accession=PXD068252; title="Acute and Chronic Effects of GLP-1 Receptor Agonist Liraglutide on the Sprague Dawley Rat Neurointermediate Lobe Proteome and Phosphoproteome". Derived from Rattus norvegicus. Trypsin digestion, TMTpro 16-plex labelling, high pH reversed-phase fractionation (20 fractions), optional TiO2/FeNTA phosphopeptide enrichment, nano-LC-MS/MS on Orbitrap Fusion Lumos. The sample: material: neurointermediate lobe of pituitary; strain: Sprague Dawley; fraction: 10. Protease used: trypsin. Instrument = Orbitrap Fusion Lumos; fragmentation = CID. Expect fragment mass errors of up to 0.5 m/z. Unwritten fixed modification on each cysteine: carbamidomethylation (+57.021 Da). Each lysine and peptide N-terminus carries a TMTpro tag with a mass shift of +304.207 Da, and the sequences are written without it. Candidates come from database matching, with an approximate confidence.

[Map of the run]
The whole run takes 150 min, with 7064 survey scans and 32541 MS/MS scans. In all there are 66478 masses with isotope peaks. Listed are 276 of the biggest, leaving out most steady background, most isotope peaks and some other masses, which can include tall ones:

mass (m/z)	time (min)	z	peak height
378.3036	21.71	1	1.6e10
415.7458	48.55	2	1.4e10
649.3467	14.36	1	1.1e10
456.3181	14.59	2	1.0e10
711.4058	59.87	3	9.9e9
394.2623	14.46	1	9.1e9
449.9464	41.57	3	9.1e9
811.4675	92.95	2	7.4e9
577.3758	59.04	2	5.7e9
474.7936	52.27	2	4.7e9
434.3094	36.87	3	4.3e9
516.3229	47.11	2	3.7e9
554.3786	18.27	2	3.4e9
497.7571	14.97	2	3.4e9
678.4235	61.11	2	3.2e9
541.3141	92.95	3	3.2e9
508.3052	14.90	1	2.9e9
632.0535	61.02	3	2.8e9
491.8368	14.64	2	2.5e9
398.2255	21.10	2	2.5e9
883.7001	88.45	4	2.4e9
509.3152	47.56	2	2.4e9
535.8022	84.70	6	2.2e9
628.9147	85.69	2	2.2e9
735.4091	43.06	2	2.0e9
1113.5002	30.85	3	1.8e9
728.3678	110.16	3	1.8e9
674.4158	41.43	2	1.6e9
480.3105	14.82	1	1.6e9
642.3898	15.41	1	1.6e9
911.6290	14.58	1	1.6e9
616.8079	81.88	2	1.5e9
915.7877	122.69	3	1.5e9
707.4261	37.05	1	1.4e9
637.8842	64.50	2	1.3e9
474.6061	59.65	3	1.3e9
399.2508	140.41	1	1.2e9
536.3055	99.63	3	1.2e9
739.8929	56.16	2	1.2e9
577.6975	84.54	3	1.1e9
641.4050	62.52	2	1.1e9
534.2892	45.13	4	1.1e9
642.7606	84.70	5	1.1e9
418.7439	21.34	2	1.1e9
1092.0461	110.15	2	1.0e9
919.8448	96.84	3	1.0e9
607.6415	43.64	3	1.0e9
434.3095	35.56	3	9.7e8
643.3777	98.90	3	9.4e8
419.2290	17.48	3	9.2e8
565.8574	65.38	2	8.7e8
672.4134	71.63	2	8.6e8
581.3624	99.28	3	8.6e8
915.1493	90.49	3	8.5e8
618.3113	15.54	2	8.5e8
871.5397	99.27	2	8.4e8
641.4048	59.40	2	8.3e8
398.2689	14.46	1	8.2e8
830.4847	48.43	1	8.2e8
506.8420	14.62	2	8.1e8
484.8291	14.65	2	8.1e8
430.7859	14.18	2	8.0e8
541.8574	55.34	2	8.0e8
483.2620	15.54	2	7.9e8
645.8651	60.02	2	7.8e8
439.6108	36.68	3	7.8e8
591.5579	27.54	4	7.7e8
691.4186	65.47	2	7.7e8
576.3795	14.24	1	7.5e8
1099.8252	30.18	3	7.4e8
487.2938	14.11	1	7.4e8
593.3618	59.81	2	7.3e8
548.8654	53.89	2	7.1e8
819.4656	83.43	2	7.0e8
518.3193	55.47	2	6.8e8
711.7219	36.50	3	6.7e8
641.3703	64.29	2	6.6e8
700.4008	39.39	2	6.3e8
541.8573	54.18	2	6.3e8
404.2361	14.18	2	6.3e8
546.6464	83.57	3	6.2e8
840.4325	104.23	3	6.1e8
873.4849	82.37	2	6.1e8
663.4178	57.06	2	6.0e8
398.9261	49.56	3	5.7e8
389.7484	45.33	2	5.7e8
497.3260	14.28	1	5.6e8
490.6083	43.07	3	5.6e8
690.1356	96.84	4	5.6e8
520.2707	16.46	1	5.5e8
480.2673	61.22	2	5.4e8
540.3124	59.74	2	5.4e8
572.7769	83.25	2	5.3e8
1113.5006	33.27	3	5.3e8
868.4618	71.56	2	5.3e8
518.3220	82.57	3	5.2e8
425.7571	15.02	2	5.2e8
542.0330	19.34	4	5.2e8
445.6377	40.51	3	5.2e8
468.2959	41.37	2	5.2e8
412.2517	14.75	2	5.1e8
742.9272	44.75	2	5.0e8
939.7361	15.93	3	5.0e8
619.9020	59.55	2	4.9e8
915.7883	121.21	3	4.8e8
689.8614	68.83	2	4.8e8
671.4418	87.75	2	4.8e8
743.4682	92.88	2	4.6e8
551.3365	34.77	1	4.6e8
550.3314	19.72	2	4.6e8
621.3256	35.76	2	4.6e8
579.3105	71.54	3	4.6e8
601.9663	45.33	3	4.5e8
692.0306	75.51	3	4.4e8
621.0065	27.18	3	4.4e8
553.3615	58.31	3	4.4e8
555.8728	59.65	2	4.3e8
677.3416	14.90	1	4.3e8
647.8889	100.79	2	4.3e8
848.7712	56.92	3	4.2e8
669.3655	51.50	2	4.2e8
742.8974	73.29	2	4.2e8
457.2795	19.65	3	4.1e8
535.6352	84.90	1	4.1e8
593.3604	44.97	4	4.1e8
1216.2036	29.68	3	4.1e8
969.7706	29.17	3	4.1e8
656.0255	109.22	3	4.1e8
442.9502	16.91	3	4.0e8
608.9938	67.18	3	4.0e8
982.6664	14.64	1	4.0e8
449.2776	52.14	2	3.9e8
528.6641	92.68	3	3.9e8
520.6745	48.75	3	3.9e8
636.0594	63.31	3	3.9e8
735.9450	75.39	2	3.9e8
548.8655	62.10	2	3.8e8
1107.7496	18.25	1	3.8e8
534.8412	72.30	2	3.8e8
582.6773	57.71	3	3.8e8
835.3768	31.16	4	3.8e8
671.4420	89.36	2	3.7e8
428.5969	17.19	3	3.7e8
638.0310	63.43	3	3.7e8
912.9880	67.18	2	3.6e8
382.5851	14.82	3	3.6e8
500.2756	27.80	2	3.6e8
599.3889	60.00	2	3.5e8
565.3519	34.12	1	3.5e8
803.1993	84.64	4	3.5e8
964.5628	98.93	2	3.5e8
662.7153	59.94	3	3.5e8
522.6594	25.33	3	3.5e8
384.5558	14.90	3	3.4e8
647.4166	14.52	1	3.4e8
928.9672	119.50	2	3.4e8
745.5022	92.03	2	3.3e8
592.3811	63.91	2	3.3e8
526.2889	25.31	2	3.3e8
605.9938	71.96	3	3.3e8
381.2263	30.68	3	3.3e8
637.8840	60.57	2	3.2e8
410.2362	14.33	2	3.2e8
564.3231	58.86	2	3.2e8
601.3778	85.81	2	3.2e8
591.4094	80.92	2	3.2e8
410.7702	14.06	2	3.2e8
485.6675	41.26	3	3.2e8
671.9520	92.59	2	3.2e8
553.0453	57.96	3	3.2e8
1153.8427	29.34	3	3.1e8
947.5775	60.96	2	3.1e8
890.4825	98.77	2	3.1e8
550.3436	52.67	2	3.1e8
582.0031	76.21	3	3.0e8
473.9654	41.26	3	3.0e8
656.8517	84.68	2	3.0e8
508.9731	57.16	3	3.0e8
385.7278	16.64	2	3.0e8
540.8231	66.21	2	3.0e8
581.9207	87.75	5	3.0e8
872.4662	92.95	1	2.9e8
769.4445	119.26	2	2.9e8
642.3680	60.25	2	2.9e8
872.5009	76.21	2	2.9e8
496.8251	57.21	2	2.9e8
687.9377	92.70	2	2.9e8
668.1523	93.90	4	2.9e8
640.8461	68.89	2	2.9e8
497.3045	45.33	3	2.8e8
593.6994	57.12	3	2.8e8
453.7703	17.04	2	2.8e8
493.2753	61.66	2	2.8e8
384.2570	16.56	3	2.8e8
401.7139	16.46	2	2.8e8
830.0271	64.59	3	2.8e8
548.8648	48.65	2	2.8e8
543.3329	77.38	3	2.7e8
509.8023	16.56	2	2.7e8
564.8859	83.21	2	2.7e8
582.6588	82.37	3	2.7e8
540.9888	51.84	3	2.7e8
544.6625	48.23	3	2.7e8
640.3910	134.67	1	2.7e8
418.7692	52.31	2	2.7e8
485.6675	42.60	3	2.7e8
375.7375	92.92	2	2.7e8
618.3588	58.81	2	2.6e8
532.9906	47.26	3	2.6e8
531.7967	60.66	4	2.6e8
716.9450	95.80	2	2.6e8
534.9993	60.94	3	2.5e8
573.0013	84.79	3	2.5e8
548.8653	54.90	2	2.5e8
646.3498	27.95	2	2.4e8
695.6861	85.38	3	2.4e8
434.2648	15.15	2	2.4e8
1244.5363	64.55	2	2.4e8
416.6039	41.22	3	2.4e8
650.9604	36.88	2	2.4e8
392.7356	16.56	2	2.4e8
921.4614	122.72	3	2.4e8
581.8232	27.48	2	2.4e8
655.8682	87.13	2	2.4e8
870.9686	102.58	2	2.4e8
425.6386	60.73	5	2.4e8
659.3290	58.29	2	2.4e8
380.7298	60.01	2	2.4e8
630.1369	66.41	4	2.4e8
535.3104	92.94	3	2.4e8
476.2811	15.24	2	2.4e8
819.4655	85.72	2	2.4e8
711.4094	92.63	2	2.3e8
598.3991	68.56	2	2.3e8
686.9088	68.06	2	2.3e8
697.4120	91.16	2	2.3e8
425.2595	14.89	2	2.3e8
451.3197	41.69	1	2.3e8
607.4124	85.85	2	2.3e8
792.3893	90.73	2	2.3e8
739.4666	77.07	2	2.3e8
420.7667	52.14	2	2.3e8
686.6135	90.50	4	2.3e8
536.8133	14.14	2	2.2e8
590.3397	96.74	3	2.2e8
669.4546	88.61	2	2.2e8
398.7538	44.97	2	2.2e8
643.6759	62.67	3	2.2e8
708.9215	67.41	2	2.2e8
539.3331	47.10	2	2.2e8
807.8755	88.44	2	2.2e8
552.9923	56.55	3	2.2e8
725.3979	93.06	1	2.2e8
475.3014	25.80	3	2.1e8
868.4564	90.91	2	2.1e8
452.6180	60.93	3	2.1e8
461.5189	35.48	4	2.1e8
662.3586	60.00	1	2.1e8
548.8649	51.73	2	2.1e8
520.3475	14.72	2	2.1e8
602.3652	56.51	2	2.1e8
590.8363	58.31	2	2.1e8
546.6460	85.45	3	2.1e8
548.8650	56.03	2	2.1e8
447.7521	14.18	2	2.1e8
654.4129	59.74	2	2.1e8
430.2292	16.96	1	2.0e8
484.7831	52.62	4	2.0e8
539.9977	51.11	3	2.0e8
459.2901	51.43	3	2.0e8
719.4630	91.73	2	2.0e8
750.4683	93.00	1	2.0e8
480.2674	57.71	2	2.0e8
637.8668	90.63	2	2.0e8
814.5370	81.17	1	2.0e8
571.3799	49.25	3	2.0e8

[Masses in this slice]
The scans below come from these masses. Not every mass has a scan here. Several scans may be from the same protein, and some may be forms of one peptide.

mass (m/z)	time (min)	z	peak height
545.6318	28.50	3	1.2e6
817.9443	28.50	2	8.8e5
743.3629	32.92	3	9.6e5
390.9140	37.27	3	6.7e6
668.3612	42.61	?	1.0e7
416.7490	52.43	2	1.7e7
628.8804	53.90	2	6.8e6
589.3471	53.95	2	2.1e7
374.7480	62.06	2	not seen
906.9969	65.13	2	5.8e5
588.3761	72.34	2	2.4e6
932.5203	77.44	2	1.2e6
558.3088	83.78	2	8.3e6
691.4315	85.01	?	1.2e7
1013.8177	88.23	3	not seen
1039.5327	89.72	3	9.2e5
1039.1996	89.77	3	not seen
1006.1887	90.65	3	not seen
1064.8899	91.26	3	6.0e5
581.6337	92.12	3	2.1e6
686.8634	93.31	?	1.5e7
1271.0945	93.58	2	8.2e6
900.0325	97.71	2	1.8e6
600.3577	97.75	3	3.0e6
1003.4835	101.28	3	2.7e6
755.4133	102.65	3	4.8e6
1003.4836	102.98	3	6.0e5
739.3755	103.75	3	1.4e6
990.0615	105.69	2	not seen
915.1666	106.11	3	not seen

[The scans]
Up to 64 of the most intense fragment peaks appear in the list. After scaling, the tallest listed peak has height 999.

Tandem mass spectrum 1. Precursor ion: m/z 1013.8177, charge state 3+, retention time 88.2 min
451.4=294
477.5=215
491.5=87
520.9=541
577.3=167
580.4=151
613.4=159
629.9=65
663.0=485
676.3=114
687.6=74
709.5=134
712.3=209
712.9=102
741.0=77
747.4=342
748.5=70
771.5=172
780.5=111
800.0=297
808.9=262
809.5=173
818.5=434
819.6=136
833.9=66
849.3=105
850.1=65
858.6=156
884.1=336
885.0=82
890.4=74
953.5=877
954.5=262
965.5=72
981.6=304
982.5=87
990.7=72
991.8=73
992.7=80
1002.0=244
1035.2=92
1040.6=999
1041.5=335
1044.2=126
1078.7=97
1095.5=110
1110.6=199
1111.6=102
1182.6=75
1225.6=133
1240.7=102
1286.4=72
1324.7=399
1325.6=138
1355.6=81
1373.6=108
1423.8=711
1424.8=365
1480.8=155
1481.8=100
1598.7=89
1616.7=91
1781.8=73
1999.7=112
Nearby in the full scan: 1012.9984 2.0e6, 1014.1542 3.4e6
Ranked matches:
1. TNNIAYEDVVGGEDW(diox)SPM(ox)EEK (confidence 80%)
2. TNNIAYEDVVGGEDW(diox)SP(ox)MEEK (confidence 10%)
The site of the modification is ambiguous.
Labelled peaks, taking the likeliest candidate:
451.4: y1
477.5: y5 2+
491.5: b6 2+
520.9: y6 2+
580.4: y2
613.4: b8 2+
629.9: y7 2+
663.0: b9 2+
687.6: y8 2+
709.5: y3
712.3: b10 2+
741.0: b11 2+
747.4: b4
748.5: b4 13C
771.5: y10-H2O 2+
780.5: y10 2+
800.0: y11-H2O 2+
808.9: y11 2+
818.5: b5
819.6: b5 13C
833.9: b13 2+
858.6: y12 2+
953.5: y5
954.5: y5 13C
965.5: y14 2+
981.6: b6
982.5: b6 13C
1035.2: b16-H2O 2+
1040.6: y6
1041.5: y6 13C
1044.2: b16 2+
1110.6: b7
1225.6: b8
1240.7: y7-H2O
1286.4: b20-H2O 2+
1324.7: b9
1325.6: b9 13C
1355.6: y8-H2O
1373.6: y8
1423.8: b10
1424.8: b10 13C
1480.8: b11
1481.8: b11 13C
1598.7: y11-H2O
1616.7: y11
1781.8: b14

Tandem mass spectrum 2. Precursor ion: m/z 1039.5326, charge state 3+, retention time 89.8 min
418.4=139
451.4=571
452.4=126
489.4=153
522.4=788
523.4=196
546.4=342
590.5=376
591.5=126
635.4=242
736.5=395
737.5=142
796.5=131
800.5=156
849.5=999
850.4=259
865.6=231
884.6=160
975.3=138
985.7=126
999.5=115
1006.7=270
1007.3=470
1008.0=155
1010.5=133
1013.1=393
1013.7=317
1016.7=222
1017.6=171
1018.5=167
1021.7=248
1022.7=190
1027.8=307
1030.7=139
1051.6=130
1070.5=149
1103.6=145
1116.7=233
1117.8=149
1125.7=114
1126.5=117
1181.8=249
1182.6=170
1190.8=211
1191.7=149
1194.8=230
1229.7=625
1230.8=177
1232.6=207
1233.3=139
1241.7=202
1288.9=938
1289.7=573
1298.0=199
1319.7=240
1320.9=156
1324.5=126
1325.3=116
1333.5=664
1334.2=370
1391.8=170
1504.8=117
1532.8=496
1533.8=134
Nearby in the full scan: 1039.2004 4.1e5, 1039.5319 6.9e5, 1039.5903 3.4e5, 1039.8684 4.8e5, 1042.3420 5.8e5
Ranked matches:
1. ALTPLSESSEANSESQEDAETLAK selected as M+1 (confidence 90%)
2. ALTPLSESSEANSESQ(deam)EDAETLAK (confidence 5%)
The 1 Da shift has two readings: isotope or deamidation.
Labelled peaks, taking the likeliest candidate:
451.4: y1
452.4: y1 13C
489.4: b2
522.4: y2
523.4: y2 13C
590.5: b3
591.5: b3 13C
635.4: y3
736.5: y4
737.5: y4 13C
796.5: b13 2+
800.5: b5
865.6: y5
1007.3: y16 2+
1016.7: b7
1017.6: b7 13C
1051.6: y7
1103.6: b8
1126.5: b19 2+
1190.8: b20 2+ or b9
1319.7: b10
1320.9: b10 13C
1333.5: b23 2+
1504.8: b12

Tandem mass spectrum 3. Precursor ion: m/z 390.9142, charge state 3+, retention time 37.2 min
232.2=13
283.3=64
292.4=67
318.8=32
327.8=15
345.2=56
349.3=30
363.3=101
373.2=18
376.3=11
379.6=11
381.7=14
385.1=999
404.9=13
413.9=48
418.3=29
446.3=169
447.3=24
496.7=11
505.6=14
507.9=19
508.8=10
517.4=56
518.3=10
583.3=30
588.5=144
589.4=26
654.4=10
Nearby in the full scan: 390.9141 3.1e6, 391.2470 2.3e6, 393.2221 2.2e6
Ranked matches:
1. LVAHTLGR (confidence 99%)
Labelled peaks:
283.3: y5-H2O 2+
292.4: y5 2+
318.8: y6-H2O 2+
345.2: y3
363.3: b4 2+
385.1: parent-H2O 3+
413.9: b5 2+
418.3: b1
446.3: y4
447.3: y4 13C
517.4: b2
518.3: b2 13C
583.3: y5
588.5: b3
589.4: b3 13C
654.4: y6

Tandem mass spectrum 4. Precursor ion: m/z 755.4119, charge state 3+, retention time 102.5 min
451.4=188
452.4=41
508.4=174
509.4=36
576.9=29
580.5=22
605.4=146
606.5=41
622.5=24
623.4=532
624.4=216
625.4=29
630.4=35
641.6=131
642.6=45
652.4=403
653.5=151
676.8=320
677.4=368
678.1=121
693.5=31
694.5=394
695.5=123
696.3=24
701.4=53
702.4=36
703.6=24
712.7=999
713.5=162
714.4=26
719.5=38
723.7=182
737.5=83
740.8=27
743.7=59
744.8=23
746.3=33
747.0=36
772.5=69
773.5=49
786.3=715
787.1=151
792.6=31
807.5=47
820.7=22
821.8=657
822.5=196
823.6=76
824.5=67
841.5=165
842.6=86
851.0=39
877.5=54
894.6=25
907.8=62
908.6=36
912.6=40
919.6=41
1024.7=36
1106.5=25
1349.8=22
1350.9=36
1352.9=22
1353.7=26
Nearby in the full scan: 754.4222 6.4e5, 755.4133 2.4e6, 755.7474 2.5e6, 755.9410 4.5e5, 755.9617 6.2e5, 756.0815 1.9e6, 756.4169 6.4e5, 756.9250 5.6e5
Ranked matches:
1. TFVPQFQEAAFAN(deam)GK (confidence 95%)
Labelled peaks:
451.4: y1
452.4: y1 13C
508.4: y2
509.4: y2 13C
576.9: b7 2+
605.4: y3-H2O
623.4: y3
641.6: b8 2+
652.4: b3
653.5: b3 13C
676.8: b9 2+
694.5: y4
695.5: y4 13C
712.7: b10 2+
786.3: b11 2+
821.8: b12 2+
841.5: y5
842.6: y5 13C
877.5: b5
894.6: y6-H2O
912.6: y6
1024.7: b6
1352.9: b9

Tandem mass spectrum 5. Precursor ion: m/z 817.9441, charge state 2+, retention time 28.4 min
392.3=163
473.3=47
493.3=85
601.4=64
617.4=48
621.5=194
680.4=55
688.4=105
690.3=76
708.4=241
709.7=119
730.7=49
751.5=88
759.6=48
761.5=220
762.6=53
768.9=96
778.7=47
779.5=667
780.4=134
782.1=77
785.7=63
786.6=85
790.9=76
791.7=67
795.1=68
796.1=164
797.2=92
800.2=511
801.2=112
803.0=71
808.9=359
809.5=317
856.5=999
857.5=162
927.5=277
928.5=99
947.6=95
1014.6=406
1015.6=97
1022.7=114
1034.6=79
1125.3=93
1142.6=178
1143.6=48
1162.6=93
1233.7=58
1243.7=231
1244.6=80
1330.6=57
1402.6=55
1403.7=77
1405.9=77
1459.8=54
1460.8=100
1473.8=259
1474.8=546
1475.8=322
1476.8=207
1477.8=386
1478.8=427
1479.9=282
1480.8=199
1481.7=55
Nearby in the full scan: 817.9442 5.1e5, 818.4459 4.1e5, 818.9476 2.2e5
Ranked matches:
1. STQSAPASQANLR (confidence 99%)
Labelled peaks:
392.3: b1
473.3: y4
493.3: b2
601.4: y5
621.5: b3
680.4: a4
688.4: y6
690.3: b4-H2O
708.4: b4
751.5: a5
761.5: b5-H2O
779.5: b5
780.4: b5 13C
808.9: parent-H2O 2+
856.5: y8
857.5: y8 13C
927.5: y9
928.5: y9 13C
947.6: b7
1014.6: y10
1015.6: y10 13C
1034.6: b8
1142.6: y11
1143.6: y11 13C
1162.6: b9
1233.7: b10
1243.7: y12
1244.6: y12 13C
1330.6: b11-NH3
1460.8: b12

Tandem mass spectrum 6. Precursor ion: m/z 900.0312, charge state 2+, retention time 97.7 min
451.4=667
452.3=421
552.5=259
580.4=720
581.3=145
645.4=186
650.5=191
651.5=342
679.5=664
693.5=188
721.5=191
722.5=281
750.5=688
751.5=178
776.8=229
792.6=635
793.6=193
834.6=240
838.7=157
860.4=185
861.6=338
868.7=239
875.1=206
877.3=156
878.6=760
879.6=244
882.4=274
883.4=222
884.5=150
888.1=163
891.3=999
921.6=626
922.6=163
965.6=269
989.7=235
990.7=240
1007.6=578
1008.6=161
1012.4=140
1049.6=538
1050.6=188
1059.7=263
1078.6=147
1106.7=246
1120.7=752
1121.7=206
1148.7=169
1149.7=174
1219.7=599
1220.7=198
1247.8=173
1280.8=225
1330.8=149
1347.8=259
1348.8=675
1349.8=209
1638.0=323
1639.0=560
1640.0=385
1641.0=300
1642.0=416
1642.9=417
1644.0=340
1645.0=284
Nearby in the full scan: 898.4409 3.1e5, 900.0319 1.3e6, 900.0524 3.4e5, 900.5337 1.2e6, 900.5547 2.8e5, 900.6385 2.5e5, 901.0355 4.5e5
Ranked matches:
1. FQVLEQGLEK (confidence 99%)
Labelled peaks:
451.4: y1
552.5: a2
580.4: y2 or b2
651.5: a3
679.5: b3
693.5: y3
750.5: y4
751.5: y4 13C
792.6: b4
793.6: b4 13C
878.6: y5
879.6: y5 13C
891.3: parent-H2O 2+
921.6: b5
922.6: b5 13C
989.7: y6-H2O
990.7: y6-NH3
1007.6: y6
1008.6: y6 13C
1049.6: b6
1050.6: b6 13C
1078.6: a7
1106.7: b7
1120.7: y7
1121.7: y7 13C
1219.7: y8
1220.7: y8 13C
1330.8: b9-H2O or y9-NH3
1347.8: y9
1348.8: b9
1349.8: b9 13C

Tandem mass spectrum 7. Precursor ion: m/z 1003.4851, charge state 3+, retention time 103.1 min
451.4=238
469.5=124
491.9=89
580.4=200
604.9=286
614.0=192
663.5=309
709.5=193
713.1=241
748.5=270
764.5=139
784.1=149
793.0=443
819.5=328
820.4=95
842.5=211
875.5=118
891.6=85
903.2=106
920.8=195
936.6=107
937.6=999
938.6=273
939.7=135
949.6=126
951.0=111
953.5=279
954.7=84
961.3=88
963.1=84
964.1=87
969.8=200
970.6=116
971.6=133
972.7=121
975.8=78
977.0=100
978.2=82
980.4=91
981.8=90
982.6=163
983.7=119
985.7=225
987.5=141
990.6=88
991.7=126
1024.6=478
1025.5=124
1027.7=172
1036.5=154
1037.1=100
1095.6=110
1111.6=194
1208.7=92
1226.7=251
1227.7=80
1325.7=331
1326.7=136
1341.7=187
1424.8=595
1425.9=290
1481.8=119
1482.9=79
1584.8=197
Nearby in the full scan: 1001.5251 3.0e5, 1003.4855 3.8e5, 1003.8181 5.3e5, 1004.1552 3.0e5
Ranked matches:
1. TN(deam)NIAYEDVVGGEDW(ox)SPMEEK (confidence 85%)
2. TN(deam)NIAYEDVVGGEDWSPM(ox)EEK (confidence 5%)
3. TNN(deam)IAYEDVVGGEDWSPM(ox)EEK (confidence 5%)
The site of the modification is ambiguous.
Labelled peaks, taking the likeliest candidate:
451.4: y1
469.5: y5 2+
580.4: y2
614.0: y7 2+ or b8 2+
663.5: b9 2+
709.5: y3
713.1: b10 2+
748.5: b4
764.5: y10 2+
793.0: y11 2+
819.5: b5
820.4: b5 13C
842.5: y12 2+
937.6: y5
938.6: y5 13C
949.6: y14 2+
982.6: b6
983.7: b6 13C
1024.6: y6
1025.5: y6 13C
1027.7: b16-H2O 2+
1036.5: b16 2+
1095.6: y16 2+
1111.6: b7
1208.7: b8-H2O or y7-H2O
1226.7: y7 or b8
1325.7: b9
1326.7: b9 13C
1341.7: y8
1424.8: b10
1425.9: b10 13C
1481.8: b11
1482.9: b11 13C
1584.8: y11

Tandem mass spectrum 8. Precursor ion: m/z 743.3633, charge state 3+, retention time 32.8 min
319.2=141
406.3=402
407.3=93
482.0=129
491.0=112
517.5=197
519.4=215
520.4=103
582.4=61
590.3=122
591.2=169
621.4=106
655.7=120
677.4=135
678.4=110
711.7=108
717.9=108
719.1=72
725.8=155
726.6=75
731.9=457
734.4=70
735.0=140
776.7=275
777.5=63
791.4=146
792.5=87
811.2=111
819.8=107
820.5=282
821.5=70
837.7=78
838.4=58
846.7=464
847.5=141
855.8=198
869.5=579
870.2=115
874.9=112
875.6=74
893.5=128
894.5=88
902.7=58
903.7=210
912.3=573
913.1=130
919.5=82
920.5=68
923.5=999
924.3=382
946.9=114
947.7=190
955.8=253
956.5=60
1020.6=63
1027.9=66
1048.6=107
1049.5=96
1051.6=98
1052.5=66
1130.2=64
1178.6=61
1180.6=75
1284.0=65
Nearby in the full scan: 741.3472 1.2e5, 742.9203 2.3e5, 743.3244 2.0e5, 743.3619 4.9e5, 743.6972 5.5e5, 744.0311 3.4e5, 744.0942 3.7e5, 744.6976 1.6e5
Ranked matches:
1. GSTAGSQSAEEQNSALSGSR (confidence 99%)
Labelled peaks:
319.2: y3
406.3: y4
407.3: y4 13C
491.0: b8 2+
519.4: y5
590.3: y6
621.4: b4
655.7: b11 2+
677.4: y7
731.9: y14 2+
776.7: b13 2+
791.4: y8
792.5: y8 13C
819.8: b14 2+
846.7: b15-H2O 2+
875.6: b7-H2O
893.5: b7
894.5: b7 13C
912.3: b16 2+
919.5: y9
955.8: b17 2+
1048.6: y10
1051.6: b9
1052.5: b9 13C
1180.6: b10

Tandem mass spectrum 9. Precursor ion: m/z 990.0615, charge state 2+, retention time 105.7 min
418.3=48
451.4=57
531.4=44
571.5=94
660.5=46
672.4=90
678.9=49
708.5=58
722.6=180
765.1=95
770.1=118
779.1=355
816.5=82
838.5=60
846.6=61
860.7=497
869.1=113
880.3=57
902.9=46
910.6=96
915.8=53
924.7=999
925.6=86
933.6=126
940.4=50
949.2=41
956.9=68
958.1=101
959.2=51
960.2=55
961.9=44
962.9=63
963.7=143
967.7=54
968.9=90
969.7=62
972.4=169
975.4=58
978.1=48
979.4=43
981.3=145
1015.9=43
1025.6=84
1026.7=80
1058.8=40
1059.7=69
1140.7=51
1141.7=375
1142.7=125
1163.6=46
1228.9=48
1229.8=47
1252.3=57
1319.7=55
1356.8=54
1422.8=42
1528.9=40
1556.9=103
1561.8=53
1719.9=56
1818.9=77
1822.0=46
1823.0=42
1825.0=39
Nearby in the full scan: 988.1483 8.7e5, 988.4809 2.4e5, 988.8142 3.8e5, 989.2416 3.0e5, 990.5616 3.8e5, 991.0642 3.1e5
Ranked matches:
1. LLERPLDSQSIYQL (confidence 99%)
Labelled peaks:
418.3: b1
531.4: b2
571.5: b7 2+
722.6: b10 2+
770.1: b11-H2O 2+
779.1: b11 2+
816.5: b4
838.5: y7
860.7: b12 2+
924.7: b13 2+
981.3: parent-H2O 2+
1141.7: b7
1142.7: b7 13C
1163.6: y10
1228.9: b8
1229.8: b8 13C
1319.7: y11
1356.8: b9
1528.9: a11
1556.9: b11
1561.8: y13
1719.9: b12

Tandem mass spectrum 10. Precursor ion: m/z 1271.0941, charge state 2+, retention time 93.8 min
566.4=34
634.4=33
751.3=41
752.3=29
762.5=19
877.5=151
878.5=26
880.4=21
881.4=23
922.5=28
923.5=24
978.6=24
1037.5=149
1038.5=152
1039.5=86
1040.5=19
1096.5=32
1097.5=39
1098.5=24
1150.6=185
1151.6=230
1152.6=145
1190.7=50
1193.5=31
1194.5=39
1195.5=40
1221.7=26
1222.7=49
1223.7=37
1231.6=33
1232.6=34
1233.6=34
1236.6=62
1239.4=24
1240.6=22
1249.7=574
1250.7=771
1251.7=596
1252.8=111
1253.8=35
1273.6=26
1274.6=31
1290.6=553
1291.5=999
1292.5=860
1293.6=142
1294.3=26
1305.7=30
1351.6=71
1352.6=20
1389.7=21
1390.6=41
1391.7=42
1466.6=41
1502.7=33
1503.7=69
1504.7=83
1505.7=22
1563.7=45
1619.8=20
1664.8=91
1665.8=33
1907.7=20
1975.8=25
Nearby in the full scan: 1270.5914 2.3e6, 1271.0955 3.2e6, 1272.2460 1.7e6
Ranked matches:
1. NFPVDTPDDYETQQWPER (confidence 90%)
Labelled peaks:
566.4: b2
762.5: b4
877.5: b5
878.5: b5 13C
978.6: b6
1190.7: b8
1236.6: y9
1305.7: b9
1351.6: y10
1352.6: y10 13C
1466.6: y11
1563.7: y12
1664.8: y13
1665.8: y13 13C
1975.8: y16

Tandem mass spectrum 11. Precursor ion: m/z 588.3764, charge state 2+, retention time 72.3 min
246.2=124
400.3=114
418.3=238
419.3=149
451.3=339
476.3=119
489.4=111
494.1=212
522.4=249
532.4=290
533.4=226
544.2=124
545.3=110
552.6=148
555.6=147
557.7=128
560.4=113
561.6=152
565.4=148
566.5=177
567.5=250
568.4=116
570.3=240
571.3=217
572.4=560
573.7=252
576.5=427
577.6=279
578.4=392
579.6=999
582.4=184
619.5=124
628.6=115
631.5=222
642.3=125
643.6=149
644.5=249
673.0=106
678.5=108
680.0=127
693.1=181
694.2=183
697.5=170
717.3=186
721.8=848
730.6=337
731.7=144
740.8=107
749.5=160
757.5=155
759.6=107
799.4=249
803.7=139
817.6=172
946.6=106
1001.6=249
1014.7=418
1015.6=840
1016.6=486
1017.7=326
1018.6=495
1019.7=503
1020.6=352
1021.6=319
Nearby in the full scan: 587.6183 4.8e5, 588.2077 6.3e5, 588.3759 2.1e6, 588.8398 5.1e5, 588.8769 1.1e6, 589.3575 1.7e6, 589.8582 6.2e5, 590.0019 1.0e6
Ranked matches:
1. NIVVSLAR (confidence 99%)
Labelled peaks:
246.2: y2
532.4: b2
579.6: parent-H2O 2+
631.5: b3
644.5: y6
730.6: b4
731.7: b4 13C
757.5: y7
817.6: b5
1001.6: b7

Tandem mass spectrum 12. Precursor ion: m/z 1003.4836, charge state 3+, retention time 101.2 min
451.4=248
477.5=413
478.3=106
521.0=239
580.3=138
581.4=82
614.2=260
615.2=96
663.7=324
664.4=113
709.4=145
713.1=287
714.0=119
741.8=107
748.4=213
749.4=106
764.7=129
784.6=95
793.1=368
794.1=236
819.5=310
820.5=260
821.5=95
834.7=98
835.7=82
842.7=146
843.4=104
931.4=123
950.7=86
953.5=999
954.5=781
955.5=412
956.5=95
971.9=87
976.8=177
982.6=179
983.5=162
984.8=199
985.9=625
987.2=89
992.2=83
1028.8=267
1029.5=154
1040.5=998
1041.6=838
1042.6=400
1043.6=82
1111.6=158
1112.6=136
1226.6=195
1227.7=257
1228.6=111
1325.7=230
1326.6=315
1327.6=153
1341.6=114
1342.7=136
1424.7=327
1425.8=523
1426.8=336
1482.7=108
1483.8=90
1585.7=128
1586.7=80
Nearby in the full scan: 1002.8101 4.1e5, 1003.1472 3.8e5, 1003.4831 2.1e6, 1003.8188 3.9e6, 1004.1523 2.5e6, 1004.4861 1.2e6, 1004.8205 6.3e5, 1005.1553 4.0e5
Same precursor as scan 7, but 2 min earlier. A modification may sit on another residue here, which would move the fragments between the two sites. Recurring here: scan 7's b10 2+, y1, y2, y3, y8, y10 2+, y11 2+ and y12 2+.
Ranked matches:
1. TNN(deam)IAYEDVVGGEDWSPM(ox)EEK (confidence 50%)
2. TN(deam)NIAYEDVVGGEDWSPM(ox)EEK (confidence 45%)
The site of the modification is ambiguous.
Labelled peaks, taking the likeliest candidate:
451.4: y1
477.5: y5 2+
580.3: y2
709.4: y3
713.1: b10 2+
748.4: b4
749.4: b4 13C
764.7: y10 2+
793.1: y11 2+
819.5: b5
834.7: b13 2+
842.7: y12 2+
953.5: y5
982.6: b6
984.8: b15 2+
1028.8: b16 2+
1040.5: y6
1041.6: y6 13C
1111.6: b7
1112.6: b7 13C
1226.6: y7 or b8
1325.7: b9
1341.6: y8
1424.7: b10

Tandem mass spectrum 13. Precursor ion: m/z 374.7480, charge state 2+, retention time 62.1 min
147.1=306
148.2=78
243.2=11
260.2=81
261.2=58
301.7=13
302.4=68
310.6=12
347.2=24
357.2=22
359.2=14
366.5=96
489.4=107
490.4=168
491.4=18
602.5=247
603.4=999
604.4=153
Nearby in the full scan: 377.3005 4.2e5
Ranked matches: unassigned

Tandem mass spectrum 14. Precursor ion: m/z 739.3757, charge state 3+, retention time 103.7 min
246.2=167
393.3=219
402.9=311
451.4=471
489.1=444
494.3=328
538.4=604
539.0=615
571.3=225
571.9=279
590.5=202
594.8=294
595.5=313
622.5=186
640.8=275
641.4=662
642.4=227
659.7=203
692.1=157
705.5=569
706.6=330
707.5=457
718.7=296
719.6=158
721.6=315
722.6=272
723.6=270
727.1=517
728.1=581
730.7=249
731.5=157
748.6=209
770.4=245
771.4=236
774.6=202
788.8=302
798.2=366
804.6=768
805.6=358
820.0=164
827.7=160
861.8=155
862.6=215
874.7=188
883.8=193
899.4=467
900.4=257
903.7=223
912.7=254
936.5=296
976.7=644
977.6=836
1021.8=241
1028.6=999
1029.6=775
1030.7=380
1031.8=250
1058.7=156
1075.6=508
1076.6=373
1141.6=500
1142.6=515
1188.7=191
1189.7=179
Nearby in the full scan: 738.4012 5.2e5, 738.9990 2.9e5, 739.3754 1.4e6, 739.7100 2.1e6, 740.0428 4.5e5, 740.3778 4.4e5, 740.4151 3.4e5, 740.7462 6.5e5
Ranked matches:
1. TLADVN(deam)GVIEEEFTM(ox)AR (confidence 90%)
Labelled peaks:
246.2: y2
393.3: y3
494.3: y4
538.4: b8 2+
571.3: y9 2+
590.5: b3
594.8: b9 2+
641.4: y5
642.4: y5 13C
659.7: b10 2+
705.5: b4
706.6: b4 13C
770.4: y6
788.8: b12 2+
804.6: b5
805.6: b5 13C
899.4: y7
900.4: y7 13C
903.7: b14-H2O 2+
912.7: b14 2+
976.7: b7
1021.8: b16 2+
1028.6: y8
1029.6: y8 13C
1058.7: b8-NH3
1075.6: b8
1076.6: b8 13C
1141.6: y9
1188.7: b9
1189.7: b9 13C

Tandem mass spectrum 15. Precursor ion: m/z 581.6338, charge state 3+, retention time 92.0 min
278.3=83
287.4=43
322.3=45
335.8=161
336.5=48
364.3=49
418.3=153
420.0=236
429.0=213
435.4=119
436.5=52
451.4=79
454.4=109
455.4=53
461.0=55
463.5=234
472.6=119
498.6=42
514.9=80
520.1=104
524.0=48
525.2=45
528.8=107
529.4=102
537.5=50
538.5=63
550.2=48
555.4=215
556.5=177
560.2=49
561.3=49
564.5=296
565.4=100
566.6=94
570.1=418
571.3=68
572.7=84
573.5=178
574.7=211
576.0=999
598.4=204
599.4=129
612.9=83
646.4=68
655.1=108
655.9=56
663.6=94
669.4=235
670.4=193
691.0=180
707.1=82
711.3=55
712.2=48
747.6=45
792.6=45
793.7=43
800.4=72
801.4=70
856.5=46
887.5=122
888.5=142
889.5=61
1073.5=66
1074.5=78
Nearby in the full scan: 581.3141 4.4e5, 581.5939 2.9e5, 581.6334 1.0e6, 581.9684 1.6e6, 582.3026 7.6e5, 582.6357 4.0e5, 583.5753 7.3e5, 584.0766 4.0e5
Ranked matches:
1. IHN(deam)GESMAYLFR (confidence 98%)
Labelled peaks:
278.3: b2 2+
322.3: y2
364.3: b4 2+
418.3: b1
429.0: b5 2+
435.4: y3 or y7-H2O 2+
463.5: b6-H2O 2+
472.6: b6 2+
555.4: b2
564.5: b8-H2O 2+
573.5: b8 2+
576.0: parent-H2O 3+
598.4: y4
655.1: b9 2+
663.6: y11 2+
669.4: y5
711.3: b10 2+
800.4: y6
856.5: b5
887.5: y7
1073.5: y9
1074.5: b7

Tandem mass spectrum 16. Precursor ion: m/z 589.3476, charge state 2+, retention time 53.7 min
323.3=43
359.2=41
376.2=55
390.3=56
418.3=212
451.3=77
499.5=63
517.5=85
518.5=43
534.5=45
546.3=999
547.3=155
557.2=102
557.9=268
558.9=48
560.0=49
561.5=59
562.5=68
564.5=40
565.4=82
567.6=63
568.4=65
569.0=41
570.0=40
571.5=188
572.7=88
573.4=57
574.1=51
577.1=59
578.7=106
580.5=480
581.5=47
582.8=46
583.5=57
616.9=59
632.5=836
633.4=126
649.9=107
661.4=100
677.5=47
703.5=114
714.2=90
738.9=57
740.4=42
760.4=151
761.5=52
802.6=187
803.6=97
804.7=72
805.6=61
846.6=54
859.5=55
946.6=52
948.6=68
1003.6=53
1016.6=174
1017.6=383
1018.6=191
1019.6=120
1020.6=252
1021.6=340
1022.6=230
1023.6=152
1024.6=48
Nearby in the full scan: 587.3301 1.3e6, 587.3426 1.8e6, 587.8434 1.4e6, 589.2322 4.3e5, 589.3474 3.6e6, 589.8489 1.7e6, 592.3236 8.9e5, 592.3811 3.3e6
Ranked matches:
1. LVN(deam)AVGSGR (confidence 99%)
Labelled peaks:
359.2: y4-NH3
376.2: y4
390.3: a1
418.3: b1
499.5: b2-H2O
517.5: b2
546.3: y6
547.3: y6 13C
580.5: parent-H2O 2+
632.5: b3
633.4: b3 13C
661.4: y7
703.5: b4
760.4: y8
761.5: y8 13C
802.6: b5
803.6: b5 13C
859.5: b6
946.6: b7
1003.6: b8

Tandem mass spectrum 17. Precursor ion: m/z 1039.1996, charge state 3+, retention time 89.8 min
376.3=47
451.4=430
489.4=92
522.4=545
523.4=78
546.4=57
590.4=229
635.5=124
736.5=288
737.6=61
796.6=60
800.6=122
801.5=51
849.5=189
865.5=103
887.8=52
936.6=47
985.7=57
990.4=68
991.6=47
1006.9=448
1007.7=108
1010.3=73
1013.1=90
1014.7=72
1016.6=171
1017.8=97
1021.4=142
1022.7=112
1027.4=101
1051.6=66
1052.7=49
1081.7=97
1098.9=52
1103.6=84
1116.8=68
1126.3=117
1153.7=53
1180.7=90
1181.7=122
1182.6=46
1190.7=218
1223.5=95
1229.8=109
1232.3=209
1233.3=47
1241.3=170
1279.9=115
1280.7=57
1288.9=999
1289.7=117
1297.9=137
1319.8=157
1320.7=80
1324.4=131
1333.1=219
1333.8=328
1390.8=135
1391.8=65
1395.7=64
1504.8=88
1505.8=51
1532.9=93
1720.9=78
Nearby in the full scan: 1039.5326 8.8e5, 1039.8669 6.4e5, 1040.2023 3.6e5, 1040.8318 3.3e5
Ranked matches:
1. ALTPLSESSEANSESQEDAETLAK (confidence 99%)
Labelled peaks:
376.3: b1
451.4: y1
489.4: b2
522.4: y2
523.4: y2 13C
590.4: b3
635.5: y3
736.5: y4
737.6: y4 13C
796.6: b13 2+
800.6: b5
801.5: b5 13C
865.5: y5
887.8: b6
936.6: y6
1006.9: y16 2+
1016.6: b7
1051.6: y7
1052.7: y7 13C
1081.7: b18-H2O 2+
1103.6: b8
1126.3: b19 2+
1180.7: y8
1181.7: b20-H2O 2+
1190.7: b9 or b20 2+
1232.3: b21-H2O 2+
1241.3: b21 2+
1288.9: b22-H2O 2+
1297.9: b22 2+
1319.8: b10
1320.7: b10 13C
1324.4: b23-H2O 2+
1333.1: b23 2+
1390.8: b11
1391.8: b11 13C
1395.7: y10
1504.8: b12
1505.8: b12 13C
1720.9: b14

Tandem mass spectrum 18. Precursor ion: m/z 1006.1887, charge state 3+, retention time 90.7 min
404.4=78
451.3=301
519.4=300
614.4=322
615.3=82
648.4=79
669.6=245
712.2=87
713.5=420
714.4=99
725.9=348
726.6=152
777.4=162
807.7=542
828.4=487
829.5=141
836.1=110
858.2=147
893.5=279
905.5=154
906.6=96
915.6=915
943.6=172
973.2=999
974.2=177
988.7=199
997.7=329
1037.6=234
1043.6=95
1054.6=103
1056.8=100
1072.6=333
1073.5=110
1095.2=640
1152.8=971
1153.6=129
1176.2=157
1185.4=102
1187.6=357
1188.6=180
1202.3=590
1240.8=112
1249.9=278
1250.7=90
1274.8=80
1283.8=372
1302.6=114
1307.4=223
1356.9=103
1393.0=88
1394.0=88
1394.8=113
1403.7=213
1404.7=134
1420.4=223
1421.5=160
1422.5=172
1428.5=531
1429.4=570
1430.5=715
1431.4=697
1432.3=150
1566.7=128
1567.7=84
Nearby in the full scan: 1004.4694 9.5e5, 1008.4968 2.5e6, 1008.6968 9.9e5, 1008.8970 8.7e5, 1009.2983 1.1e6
Ranked matches:
1. VDEEQKLYTDDEDDVYK (confidence 99%)
Labelled peaks:
404.4: b1
451.3: y1
519.4: b2
614.4: y2
615.3: y2 13C
648.4: b3
669.6: b6 2+
713.5: y3
714.4: y3 13C
725.9: b7 2+
777.4: b4
807.7: b8 2+
828.4: y4
829.5: y4 13C
858.2: b9 2+
905.5: b5
906.6: b5 13C
915.6: b10 2+
943.6: y5
973.2: b11 2+
1037.6: b12 2+
1054.6: y6-H2O
1056.8: y12 2+
1072.6: y6
1073.5: y6 13C
1095.2: b13 2+
1152.8: b14 2+
1176.2: y14-H2O 2+
1185.4: y14 2+
1187.6: y7
1188.6: y7 13C
1202.3: b15 2+
1240.8: y15-H2O 2+
1249.9: y15 2+
1274.8: b16-H2O 2+
1283.8: b16 2+
1302.6: y8
1307.4: y16 2+
1403.7: y9
1404.7: y9 13C
1566.7: y10
1567.7: y10 13C

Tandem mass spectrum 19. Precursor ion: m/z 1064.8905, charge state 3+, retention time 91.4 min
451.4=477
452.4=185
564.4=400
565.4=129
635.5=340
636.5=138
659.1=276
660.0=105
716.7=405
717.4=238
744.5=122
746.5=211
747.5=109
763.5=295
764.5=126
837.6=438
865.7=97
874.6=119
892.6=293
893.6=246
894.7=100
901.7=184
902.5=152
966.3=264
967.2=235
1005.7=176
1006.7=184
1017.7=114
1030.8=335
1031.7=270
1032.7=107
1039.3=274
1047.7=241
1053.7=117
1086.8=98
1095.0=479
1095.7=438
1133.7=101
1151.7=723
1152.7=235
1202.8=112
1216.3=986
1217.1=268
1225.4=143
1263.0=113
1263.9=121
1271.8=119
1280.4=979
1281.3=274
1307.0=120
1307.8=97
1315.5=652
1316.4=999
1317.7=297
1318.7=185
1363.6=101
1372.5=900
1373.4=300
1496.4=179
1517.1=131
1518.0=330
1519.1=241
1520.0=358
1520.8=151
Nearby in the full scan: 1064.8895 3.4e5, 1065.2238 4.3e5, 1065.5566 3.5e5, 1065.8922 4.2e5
Ranked matches:
1. RVPSPGSSEDDLQEEEQLEQAIK (confidence 99%)
Labelled peaks:
451.4: y1
452.4: y1 13C
564.4: y2
565.4: y2 13C
635.5: y3
636.5: y3 13C
659.1: b10 2+
716.7: b11 2+
744.5: b4
746.5: y4-NH3
747.5: y4-NH3 13C
763.5: y4
764.5: y4 13C
874.6: y5-H2O
892.6: y5
901.7: b14 2+
966.3: b15 2+
1005.7: y6
1030.8: b16 2+
1095.0: b17 2+
1095.7: y16-H2O 2+
1133.7: y7
1225.4: y19 2+
1315.5: b21 2+
1520.8: y10

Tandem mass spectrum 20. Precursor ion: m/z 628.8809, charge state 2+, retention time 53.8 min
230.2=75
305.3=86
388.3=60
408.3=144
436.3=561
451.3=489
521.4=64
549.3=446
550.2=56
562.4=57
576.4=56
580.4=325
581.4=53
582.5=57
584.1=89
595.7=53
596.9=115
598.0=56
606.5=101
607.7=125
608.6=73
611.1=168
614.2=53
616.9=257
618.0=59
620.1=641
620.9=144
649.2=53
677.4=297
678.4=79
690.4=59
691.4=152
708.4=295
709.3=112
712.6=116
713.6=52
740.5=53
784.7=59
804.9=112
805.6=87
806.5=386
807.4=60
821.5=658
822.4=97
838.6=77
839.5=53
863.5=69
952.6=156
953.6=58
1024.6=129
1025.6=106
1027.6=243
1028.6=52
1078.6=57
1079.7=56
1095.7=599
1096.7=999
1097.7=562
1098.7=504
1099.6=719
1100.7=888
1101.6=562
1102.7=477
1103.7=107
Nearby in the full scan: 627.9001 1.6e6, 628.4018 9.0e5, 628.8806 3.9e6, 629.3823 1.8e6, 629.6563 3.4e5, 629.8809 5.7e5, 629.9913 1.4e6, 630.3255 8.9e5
Ranked matches: no reliable match

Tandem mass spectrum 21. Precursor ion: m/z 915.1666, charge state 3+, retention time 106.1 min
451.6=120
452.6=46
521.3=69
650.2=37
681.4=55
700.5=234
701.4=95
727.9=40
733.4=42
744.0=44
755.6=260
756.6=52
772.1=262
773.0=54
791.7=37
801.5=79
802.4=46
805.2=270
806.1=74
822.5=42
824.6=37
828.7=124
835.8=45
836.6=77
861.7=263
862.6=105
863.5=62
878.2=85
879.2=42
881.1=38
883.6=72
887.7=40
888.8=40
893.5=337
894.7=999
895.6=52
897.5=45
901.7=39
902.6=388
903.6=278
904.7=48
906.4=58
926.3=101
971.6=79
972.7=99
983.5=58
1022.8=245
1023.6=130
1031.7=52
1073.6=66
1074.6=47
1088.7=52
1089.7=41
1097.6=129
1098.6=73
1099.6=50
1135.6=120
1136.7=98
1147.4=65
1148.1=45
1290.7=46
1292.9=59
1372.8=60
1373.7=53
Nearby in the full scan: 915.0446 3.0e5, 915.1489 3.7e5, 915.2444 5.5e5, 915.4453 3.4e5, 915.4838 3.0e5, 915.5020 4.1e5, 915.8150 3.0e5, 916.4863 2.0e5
Ranked matches:
1. ESSPDYNPYQGISVPLQLK (confidence 75%)
2. something unlisted (confidence 25%)
Labelled peaks:
451.6: y1
452.6: y1 13C
521.3: b2
772.1: b11 2+
828.7: b12 2+
881.1: y13 2+
902.6: y5
903.6: y5 13C
983.5: b6
1088.7: y7
1089.7: y7 13C
1097.6: b7
1098.6: b7 13C

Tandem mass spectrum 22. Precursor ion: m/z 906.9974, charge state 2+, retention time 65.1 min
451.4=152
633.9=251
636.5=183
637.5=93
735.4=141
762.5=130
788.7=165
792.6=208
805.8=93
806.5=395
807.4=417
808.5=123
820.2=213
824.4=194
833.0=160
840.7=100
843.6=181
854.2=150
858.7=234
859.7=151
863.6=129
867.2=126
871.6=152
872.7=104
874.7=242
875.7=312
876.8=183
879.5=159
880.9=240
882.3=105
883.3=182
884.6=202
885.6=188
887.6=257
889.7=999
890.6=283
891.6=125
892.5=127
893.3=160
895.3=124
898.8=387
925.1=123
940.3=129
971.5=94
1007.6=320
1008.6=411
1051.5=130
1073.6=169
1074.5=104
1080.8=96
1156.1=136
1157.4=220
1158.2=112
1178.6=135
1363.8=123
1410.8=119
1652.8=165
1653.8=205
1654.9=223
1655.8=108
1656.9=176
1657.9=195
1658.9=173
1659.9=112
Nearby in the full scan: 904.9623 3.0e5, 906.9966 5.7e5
Ranked matches:
1. VTEEEDGLGQK (confidence 90%)
Labelled peaks:
451.4: y1
636.5: y3
637.5: y3 13C
735.4: a4
806.5: y5
892.5: b5
1007.6: b6

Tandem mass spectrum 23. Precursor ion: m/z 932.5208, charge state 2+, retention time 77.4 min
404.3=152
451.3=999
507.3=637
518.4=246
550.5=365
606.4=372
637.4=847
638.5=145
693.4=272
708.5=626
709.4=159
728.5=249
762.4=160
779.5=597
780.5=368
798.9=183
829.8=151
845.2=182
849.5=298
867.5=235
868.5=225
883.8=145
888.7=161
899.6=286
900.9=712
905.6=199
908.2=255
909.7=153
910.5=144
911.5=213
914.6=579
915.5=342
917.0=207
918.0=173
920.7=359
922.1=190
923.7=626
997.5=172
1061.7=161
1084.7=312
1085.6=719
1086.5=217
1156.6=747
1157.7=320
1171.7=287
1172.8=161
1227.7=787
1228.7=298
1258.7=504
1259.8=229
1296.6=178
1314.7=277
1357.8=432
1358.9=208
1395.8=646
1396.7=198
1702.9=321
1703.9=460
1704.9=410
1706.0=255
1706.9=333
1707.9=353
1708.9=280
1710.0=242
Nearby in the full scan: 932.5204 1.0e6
Ranked matches:
1. SDVSSSAFAASVK (confidence 99%)
Labelled peaks:
451.3: y1
507.3: b2
550.5: y2
606.4: b3
637.4: y3
638.5: y3 13C
693.4: b4
708.5: y4
709.4: y4 13C
762.4: b5-H2O
779.5: y5
849.5: b6-H2O
867.5: b6
909.7: y6-NH3
923.7: parent-H2O 2+
997.5: y7
1084.7: y8
1085.6: b8
1086.5: b8 13C
1156.6: b9
1157.7: b9 13C
1171.7: y9
1172.8: y9 13C
1227.7: b10
1228.7: b10 13C
1258.7: y10
1259.8: y10 13C
1296.6: b11-H2O
1314.7: b11
1357.8: y11
1358.9: y11 13C
1395.8: b12-H2O
1396.7: b12-H2O 13C

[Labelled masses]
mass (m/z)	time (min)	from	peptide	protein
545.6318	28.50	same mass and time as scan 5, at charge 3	STQSAPASQANLR	Numa1
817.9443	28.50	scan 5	STQSAPASQANLR	Numa1
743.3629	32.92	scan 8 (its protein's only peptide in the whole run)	GSTAGSQSAEEQNSALSGSR	Dnttip2 (rests on one peptide)
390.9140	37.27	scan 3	LVAHTLGR	Abhd16a
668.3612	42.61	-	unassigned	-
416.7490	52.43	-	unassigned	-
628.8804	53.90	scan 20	unassigned	-
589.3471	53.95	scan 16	LVN(deam)AVGSGR	Scg2
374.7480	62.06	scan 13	unassigned	-
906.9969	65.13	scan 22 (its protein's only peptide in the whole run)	VTEEEDGLGQK	Rcsd1 (rests on one peptide)
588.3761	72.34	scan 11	NIVVSLAR	Htt
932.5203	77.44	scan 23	SDVSSSAFAASVK	Htt
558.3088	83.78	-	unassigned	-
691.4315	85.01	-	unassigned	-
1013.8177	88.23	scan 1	TNNIAYEDVVGGEDW(diox)SPM(ox)EEK (site uncertain)	Scg2
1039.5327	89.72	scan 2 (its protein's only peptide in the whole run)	ALTPLSESSEANSESQEDAETLAK selected as M+1	Plekho2 (rests on one peptide)
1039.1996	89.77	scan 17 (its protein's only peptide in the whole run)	ALTPLSESSEANSESQEDAETLAK	Plekho2 (rests on one peptide)
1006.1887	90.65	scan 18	VDEEQKLYTDDEDDVYK	Scg2
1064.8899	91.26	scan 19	RVPSPGSSEDDLQEEEQLEQAIK	Scg2
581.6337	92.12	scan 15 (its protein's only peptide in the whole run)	IHN(deam)GESMAYLFR	Prpsap1 (rests on one peptide)
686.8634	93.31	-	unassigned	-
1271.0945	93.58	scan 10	NFPVDTPDDYETQQWPER	Scg2
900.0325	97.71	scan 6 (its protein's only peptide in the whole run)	FQVLEQGLEK	Olfml1 (rests on one peptide)
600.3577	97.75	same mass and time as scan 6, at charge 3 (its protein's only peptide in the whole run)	FQVLEQGLEK	Olfml1 (rests on one peptide)
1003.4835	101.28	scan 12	TNN(deam)IAYEDVVGGEDWSPM(ox)EEK (site uncertain)	Scg2
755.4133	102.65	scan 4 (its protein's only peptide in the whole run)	TFVPQFQEAAFAN(deam)GK	Babam2 (rests on one peptide)
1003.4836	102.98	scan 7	TN(deam)NIAYEDVVGGEDW(ox)SPMEEK (site uncertain)	Scg2
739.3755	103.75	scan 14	TLADVN(deam)GVIEEEFTM(ox)AR	Kif5c
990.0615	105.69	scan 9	LLERPLDSQSIYQL	Scg2
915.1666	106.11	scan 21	ESSPDYNPYQGISVPLQLK (uncertain)	Scg2, if the peptide is right

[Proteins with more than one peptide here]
- Scans 1, 7, 9, 10, 12, 16, 18 and 19: 6 peptides of Secretogranin-2 (Scg2, P10362). These scans cover residues 144-161, 221-258, 319-327, 340-353 and 528-550 of its 619 residues. Scan 21 may belong here too.
- Scans 11 and 23: 2 peptides of Huntingtin (Htt, P51111). These scans cover residues 429-441 and 2362-2369 of its 3110 residues.